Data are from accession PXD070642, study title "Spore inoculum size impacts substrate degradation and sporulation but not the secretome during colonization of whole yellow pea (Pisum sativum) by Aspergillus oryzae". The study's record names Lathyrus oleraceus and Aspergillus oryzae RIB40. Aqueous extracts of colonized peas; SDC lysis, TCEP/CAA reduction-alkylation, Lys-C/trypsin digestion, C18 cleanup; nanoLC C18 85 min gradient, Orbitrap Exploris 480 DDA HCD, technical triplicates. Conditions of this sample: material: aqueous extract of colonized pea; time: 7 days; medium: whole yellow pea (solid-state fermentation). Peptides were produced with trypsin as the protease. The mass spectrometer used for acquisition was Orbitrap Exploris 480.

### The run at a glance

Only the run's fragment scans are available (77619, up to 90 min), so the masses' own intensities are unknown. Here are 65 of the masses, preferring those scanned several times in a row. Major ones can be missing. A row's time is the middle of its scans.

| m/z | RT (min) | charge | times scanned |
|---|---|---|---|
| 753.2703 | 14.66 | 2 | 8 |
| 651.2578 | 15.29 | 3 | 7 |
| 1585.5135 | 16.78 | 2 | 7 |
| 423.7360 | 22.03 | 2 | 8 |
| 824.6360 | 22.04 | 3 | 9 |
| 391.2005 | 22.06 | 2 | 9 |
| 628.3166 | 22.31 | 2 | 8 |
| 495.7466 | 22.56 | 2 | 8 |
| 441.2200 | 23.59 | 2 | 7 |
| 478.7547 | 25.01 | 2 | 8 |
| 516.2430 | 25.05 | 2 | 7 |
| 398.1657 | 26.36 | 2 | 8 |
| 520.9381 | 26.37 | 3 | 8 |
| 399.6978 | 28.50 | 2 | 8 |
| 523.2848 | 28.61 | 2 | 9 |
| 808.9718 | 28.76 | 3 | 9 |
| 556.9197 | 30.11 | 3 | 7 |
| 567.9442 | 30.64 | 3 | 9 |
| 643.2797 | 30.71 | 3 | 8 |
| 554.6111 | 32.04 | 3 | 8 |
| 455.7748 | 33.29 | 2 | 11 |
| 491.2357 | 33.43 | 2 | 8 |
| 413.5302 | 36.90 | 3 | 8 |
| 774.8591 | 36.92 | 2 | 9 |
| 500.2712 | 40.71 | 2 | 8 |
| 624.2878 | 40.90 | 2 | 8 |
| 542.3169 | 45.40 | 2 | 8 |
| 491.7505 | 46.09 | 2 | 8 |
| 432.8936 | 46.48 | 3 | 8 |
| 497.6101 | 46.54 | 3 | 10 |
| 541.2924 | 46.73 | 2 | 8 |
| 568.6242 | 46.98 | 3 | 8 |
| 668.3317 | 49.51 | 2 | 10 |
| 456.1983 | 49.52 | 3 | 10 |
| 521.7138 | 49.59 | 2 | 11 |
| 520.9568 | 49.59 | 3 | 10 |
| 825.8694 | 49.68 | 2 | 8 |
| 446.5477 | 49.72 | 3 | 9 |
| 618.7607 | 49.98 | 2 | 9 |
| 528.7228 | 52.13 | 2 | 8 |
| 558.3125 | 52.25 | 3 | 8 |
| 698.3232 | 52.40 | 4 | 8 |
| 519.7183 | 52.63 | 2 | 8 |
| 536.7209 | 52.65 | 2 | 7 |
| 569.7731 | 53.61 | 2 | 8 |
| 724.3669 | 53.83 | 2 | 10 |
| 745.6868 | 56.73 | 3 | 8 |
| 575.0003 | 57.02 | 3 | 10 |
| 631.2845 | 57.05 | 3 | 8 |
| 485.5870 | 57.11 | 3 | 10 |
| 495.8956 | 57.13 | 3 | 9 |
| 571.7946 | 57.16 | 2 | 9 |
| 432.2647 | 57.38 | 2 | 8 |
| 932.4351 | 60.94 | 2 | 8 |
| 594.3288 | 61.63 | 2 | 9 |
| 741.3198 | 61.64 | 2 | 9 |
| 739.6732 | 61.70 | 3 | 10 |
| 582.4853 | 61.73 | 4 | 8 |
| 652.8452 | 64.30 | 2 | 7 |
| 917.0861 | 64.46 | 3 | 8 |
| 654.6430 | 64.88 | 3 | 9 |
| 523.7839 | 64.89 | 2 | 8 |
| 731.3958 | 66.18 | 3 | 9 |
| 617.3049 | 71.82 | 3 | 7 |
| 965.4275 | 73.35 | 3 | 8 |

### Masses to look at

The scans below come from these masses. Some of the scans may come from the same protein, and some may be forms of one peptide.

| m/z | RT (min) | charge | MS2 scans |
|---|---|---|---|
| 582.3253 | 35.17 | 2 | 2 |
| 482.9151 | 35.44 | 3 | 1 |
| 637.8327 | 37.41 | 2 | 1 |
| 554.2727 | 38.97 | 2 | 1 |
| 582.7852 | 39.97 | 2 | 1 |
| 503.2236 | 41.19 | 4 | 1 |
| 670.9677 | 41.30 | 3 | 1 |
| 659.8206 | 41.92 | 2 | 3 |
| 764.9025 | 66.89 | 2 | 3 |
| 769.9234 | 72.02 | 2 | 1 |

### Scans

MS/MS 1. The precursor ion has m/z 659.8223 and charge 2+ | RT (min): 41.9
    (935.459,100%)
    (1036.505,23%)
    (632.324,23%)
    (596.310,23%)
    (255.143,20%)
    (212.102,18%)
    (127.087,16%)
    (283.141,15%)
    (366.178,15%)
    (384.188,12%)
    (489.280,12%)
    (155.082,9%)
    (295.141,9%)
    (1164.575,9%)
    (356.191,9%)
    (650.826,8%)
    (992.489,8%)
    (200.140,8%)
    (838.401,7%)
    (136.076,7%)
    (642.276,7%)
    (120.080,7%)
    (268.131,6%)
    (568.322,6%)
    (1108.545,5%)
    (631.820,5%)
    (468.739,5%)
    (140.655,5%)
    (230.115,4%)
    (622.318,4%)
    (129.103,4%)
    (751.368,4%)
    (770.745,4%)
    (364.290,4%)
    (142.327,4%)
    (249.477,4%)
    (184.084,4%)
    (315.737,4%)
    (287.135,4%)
Fragment annotation:
935.459 → y9
1036.505 → y10
255.143 → a4
212.102 → b3
127.087 → a2
283.141 → b4
366.178 → b5-H2O
384.188 → b5
489.280 → y5
155.082 → b2
1164.575 → y12
356.191 → a5
650.826 → precursor-H2O++
838.401 → y8
120.080 → immonium F
230.115 → int GAT
622.318 → y13-H2O++
751.368 → y7
Peptide matches:
- GPGATPSFDGSGLR | very high
From: 6,7-dimethyl-8-ribityllumazine synthase (AO090003000004, Q2UMH1)

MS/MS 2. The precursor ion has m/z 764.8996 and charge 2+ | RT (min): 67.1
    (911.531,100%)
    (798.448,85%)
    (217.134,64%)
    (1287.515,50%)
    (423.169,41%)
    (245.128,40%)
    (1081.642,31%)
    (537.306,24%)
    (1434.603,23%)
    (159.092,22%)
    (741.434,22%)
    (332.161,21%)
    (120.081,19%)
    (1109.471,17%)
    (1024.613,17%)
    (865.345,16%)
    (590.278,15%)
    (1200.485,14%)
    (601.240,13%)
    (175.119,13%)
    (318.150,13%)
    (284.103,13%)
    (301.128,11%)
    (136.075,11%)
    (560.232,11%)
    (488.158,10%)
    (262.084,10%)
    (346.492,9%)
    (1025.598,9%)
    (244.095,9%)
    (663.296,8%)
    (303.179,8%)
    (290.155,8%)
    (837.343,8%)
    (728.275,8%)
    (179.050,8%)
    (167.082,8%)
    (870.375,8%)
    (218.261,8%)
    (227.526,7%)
Fragment annotation:
911.531 → y9
798.448 → y8
1081.642 → y11
159.092 → immonium W
741.434 → y7
1024.613 → y10
601.240 → b5-NH3
175.119 → y1
318.150 → int M(ox)GI
284.103 → b2-NH3
301.128 → b2
488.158 → b4-NH3
262.084 → int NM(ox)
303.179 → y3
Peptide matches:
- WNM(ox)GIIGPLVEGAR | very high
From: 6,7-dimethyl-8-ribityllumazine synthase (AO090003000004, Q2UMH1)

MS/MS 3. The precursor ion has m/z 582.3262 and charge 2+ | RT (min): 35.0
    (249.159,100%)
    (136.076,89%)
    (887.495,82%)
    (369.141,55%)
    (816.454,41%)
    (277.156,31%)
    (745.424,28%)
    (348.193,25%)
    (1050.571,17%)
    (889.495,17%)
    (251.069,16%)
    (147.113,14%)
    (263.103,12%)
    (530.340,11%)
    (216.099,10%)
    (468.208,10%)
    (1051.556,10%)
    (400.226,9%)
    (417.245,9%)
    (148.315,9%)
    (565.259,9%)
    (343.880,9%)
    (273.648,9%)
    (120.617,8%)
Fragment annotation:
249.159 → a2
136.076 → immonium Y
887.495 → y9
816.454 → y8
277.156 → b2
745.424 → y7
348.193 → b3
1050.571 → y10
147.113 → y1
530.340 → y5
216.099 → int SQ
400.226 → y4-NH3
417.245 → y4
Peptide matches:
- LYAASQLQAAK | very high
From: 6,7-dimethyl-8-ribityllumazine synthase (AO090003000004, Q2UMH1)

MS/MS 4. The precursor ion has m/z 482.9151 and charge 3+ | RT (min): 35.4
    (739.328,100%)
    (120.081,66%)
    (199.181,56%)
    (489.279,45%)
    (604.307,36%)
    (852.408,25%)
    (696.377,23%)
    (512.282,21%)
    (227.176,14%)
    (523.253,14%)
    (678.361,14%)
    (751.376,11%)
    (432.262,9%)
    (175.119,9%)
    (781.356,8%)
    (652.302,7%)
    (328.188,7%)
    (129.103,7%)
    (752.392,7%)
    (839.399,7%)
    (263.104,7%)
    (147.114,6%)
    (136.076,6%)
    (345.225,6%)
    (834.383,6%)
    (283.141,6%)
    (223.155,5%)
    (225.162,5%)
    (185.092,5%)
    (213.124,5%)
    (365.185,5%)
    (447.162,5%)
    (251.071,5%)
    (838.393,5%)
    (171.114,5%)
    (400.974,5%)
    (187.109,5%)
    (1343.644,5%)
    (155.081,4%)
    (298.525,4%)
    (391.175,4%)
Against scan 1, this peptide measures about 128.09 Da heavier. The peaks in common include scan 1's y5, y7 and y8. Shifted by that mass: that scan's b5 to 512.282 (b6 here).
Fragment annotation:
120.081 → immonium F
489.279 → y5
604.307 → y6
696.377 → b8
512.282 → b6
678.361 → b8-H2O
751.376 → y7
432.262 → y4
175.119 → y1
263.104 → int FD
345.225 → y3
283.141 → int GPGA
185.092 → int PS
838.393 → y8
171.114 → int GL
155.081 → int GP
Peptide matches:
- KGPGATPSFDGSGLR | very high
From: 6,7-dimethyl-8-ribityllumazine synthase (AO090003000004, Q2UMH1)

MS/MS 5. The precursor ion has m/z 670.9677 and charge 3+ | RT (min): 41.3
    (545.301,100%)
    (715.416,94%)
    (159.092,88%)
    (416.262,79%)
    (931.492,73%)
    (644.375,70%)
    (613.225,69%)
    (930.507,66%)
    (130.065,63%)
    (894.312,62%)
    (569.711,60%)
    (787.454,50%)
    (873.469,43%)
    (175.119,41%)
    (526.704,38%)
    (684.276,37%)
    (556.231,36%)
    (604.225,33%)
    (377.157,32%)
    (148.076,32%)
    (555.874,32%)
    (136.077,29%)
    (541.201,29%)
Fragment annotation:
545.301 → y5
715.416 → y7
159.092 → immonium W
416.262 → y4
644.375 → y6
930.507 → y10
894.312 → b8
873.469 → y9
175.119 → y1
604.225 → b11-NH3++
Peptide matches:
- GM(ox)HNHGEDWGSAAVELGAR selected as M+1 | moderate
From: 6,7-dimethyl-8-ribityllumazine synthase (AO090003000004, Q2UMH1), if the peptide is right

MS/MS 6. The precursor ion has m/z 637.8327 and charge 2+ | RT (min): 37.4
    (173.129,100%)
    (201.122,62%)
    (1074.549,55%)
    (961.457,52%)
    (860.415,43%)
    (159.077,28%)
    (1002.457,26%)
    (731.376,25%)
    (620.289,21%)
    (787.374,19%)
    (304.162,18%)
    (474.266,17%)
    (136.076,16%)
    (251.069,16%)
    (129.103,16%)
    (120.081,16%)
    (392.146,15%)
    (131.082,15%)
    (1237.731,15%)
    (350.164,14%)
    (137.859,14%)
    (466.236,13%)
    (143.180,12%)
Fragment annotation:
173.129 → a2
201.122 → b2
1074.549 → y9
961.457 → y8
860.415 → y7
731.376 → y6
304.162 → y2
474.266 → y4
Peptide matches:
- TVLTEEQGLER | very high
From: 6,7-dimethyl-8-ribityllumazine synthase (AO090003000004, Q2UMH1)

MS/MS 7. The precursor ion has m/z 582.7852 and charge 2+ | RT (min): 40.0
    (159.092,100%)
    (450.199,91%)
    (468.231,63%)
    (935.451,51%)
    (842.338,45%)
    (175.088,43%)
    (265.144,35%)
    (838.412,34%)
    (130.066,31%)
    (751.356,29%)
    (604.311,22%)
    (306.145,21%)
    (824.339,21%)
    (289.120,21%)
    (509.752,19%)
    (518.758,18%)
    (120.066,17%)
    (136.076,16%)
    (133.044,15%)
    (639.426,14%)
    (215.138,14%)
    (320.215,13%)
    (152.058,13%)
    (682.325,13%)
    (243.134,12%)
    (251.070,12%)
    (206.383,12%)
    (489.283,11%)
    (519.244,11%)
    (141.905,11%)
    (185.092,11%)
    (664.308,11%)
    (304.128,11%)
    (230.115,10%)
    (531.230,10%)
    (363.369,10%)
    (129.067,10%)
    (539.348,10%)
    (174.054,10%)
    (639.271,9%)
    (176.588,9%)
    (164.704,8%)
Relative to scan 1, the neutral mass is about 154.07 Da lighter. Shared peaks include scan 1's y5, y8 and y9. Moved by the same mass: that scan's b4 to 129.067 (b2 here), b5 to 230.115 (b3 here).
Fragment annotation:
468.231 → y9++
935.451 → y9
838.412 → y8
604.311 → y6
509.752 → y10-H2O++
518.758 → y10++
489.283 → y5
230.115 → b3
129.067 → b2
Peptide matches:
- GATPSFDGSGLR | high
From: 6,7-dimethyl-8-ribityllumazine synthase (AO090003000004, Q2UMH1)

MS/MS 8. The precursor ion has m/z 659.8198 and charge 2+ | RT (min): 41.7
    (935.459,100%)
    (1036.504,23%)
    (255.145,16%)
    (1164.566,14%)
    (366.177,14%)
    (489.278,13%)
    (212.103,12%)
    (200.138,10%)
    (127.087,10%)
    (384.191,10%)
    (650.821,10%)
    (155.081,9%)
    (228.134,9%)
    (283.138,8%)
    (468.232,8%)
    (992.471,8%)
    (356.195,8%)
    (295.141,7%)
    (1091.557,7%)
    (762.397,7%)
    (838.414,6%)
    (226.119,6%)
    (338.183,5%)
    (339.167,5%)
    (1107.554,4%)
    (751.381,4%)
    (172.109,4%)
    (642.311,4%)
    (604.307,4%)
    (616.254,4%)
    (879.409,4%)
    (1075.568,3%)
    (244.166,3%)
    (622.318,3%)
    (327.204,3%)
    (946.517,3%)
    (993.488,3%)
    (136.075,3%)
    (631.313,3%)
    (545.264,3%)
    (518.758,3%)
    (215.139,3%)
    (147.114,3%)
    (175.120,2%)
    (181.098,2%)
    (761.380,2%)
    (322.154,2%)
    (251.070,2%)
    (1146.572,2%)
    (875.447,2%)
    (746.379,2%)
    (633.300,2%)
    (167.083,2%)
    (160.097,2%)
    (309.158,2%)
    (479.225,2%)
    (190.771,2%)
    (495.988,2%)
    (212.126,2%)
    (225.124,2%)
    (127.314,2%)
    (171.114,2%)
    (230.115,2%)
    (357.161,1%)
Same precursor as scan 1 and at about the same time. The peaks in common include that scan's b4, b5, y5, y7, y8, y9, y10 and y12.
Fragment annotation:
935.459 → y9
1036.504 → y10
255.145 → a4
1164.566 → y12
366.177 → b5-H2O
489.278 → y5
212.103 → b3
127.087 → a2
384.191 → b5
650.821 → precursor-H2O++
155.081 → b2
283.138 → b4
468.232 → y9++
356.195 → a5
838.414 → y8
226.119 → int PGA
1107.554 → y11
751.381 → y7
604.307 → y6
622.318 → y13-H2O++
631.313 → y13++
545.264 → y11-H2O++
518.758 → y10++
175.120 → y1
1146.572 → y12-H2O
171.114 → int GL
230.115 → int GAT
Peptide matches:
- GPGATPSFDGSGLR | very high
From: 6,7-dimethyl-8-ribityllumazine synthase (AO090003000004, Q2UMH1)

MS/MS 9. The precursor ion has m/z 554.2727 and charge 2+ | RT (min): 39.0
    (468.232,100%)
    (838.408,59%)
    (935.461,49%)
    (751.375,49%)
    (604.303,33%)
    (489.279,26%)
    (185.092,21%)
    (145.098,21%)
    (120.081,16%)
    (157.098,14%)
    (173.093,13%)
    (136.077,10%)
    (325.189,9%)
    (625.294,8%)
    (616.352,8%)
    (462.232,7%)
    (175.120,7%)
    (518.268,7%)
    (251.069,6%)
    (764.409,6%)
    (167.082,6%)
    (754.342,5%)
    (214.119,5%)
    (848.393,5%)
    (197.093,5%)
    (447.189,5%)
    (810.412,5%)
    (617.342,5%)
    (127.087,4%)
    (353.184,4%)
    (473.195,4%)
Against scan 7, the neutral mass is about 57.03 Da lighter. The peaks in common include that scan's y5, y6, y8, y9 and y9++. Moved by the same mass: scan 7's b3 to 173.093 (b2 here).
Fragment annotation:
468.232 → y9++
838.408 → y8
935.461 → y9
751.375 → y7
604.303 → y6
489.279 → y5
185.092 → int PS
145.098 → a2
120.081 → immonium F
157.098 → int PS-CO
173.093 → b2
175.120 → y1
167.082 → int PS-H2O
447.189 → int PSFD
Peptide matches:
- ATPSFDGSGLR | very high
From: 6,7-dimethyl-8-ribityllumazine synthase (AO090003000004, Q2UMH1)

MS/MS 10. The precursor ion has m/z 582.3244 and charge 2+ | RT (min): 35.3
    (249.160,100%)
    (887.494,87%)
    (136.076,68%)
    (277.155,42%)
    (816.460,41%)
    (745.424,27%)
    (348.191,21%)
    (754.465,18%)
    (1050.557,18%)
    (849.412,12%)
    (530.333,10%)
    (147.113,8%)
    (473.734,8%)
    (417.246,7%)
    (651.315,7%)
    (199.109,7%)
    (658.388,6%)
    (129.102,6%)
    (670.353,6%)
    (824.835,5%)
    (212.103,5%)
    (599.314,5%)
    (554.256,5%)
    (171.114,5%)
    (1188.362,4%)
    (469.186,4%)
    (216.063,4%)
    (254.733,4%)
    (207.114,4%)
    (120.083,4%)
The same precursor as scan 3 and at about the same time. The peaks in common include that scan's b3, y1, y4, y5, y7, y8, y9 and y10.
Fragment annotation:
249.160 → a2
887.494 → y9
136.076 → immonium Y
277.155 → b2
816.460 → y8
745.424 → y7
348.191 → b3
1050.557 → y10
530.333 → y5
147.113 → y1
417.246 → y4
658.388 → y6
129.102 → y1-H2O
Peptide matches:
- LYAASQLQAAK | very high
From: 6,7-dimethyl-8-ribityllumazine synthase (AO090003000004, Q2UMH1)

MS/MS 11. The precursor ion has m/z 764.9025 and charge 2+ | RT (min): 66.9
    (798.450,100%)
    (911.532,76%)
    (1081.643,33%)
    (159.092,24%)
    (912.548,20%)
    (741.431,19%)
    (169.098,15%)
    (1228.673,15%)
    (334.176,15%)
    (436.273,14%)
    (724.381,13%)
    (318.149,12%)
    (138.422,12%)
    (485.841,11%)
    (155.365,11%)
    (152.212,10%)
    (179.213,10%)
Same precursor as scan 2 and at about the same time. Shared peaks include scan 2's y7, y8, y9 and y11.
Fragment annotation:
798.450 → y8
911.532 → y9
1081.643 → y11
159.092 → immonium W
741.431 → y7
1228.673 → y12
724.381 → b7-CH4SO
318.149 → int M(ox)GI
Peptide matches:
- WNM(ox)GIIGPLVEGAR | high
From: 6,7-dimethyl-8-ribityllumazine synthase (AO090003000004, Q2UMH1)

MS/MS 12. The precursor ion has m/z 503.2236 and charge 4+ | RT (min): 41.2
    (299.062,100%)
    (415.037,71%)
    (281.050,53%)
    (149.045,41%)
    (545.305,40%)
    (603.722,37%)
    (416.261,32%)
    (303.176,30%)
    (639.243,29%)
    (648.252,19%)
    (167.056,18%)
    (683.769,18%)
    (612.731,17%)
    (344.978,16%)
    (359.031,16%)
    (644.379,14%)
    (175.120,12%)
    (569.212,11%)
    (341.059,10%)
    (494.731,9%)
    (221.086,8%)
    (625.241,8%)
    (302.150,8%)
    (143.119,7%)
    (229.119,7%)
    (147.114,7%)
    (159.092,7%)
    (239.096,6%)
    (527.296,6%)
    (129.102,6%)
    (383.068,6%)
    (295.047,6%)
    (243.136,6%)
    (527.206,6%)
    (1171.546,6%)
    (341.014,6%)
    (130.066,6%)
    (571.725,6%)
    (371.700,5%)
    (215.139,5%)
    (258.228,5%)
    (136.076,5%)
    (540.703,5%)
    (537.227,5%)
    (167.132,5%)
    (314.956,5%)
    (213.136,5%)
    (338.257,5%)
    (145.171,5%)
Fragment annotation:
545.305 → y5
603.722 → b11-H2O++
416.261 → y4
303.176 → y3
639.243 → b12-H2O++
648.252 → b12++
683.769 → b13++
612.731 → b11++
644.379 → y6
175.120 → y1
569.212 → b10++
159.092 → immonium W
527.296 → y5-H2O
540.703 → b9++
Peptide matches:
- GM(ox)HNHGEDWGSAAVELGAR | high
From: 6,7-dimethyl-8-ribityllumazine synthase (AO090003000004, Q2UMH1)

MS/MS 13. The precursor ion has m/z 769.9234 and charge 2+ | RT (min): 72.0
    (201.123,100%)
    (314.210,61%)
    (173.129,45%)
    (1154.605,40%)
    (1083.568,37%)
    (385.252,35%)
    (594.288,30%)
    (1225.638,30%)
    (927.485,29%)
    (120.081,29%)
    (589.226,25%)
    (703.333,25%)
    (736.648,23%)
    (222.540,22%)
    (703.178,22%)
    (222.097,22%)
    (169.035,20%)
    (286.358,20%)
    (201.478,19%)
Fragment annotation:
201.123 → b2
314.210 → b3
173.129 → a2
1154.605 → y11
1083.568 → y10
385.252 → b4
1225.638 → y12
927.485 → y8
Peptide matches:
- SLLAAGVVEDHITTL | high
From: 6,7-dimethyl-8-ribityllumazine synthase (AO090003000004, Q2UMH1)

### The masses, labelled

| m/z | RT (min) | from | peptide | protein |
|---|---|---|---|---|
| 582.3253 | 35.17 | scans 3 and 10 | LYAASQLQAAK | 6,7-dimethyl-8-ribityllumazine synthase (Q2UMH1) |
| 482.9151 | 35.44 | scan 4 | KGPGATPSFDGSGLR | 6,7-dimethyl-8-ribityllumazine synthase (Q2UMH1) |
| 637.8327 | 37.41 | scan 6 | TVLTEEQGLER | 6,7-dimethyl-8-ribityllumazine synthase (Q2UMH1) |
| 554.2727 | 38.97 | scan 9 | ATPSFDGSGLR | 6,7-dimethyl-8-ribityllumazine synthase (Q2UMH1) |
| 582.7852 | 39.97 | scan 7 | GATPSFDGSGLR | 6,7-dimethyl-8-ribityllumazine synthase (Q2UMH1) |
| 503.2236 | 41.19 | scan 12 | GM(ox)HNHGEDWGSAAVELGAR | 6,7-dimethyl-8-ribityllumazine synthase (Q2UMH1) |
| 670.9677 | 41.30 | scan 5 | GM(ox)HNHGEDWGSAAVELGAR selected as M+1 (uncertain) | 6,7-dimethyl-8-ribityllumazine synthase (Q2UMH1), if the peptide is right |
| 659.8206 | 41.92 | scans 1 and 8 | GPGATPSFDGSGLR | 6,7-dimethyl-8-ribityllumazine synthase (Q2UMH1) |
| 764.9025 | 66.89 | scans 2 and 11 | WNM(ox)GIIGPLVEGAR | 6,7-dimethyl-8-ribityllumazine synthase (Q2UMH1) |
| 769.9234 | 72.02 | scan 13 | SLLAAGVVEDHITTL | 6,7-dimethyl-8-ribityllumazine synthase (Q2UMH1) |

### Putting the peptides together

- Scans 1, 2, 3, 4, 6, 7, 8, 9, 10, 11, 12 and 13: 9 peptides of 6,7-dimethyl-8-ribityllumazine synthase (AO090003000004, Q2UMH1). These scans cover residues 5-19, 27-40, 42-56, 71-81, 163-173 and 180-198 of its 208 residues. Scan 5 may belong here too.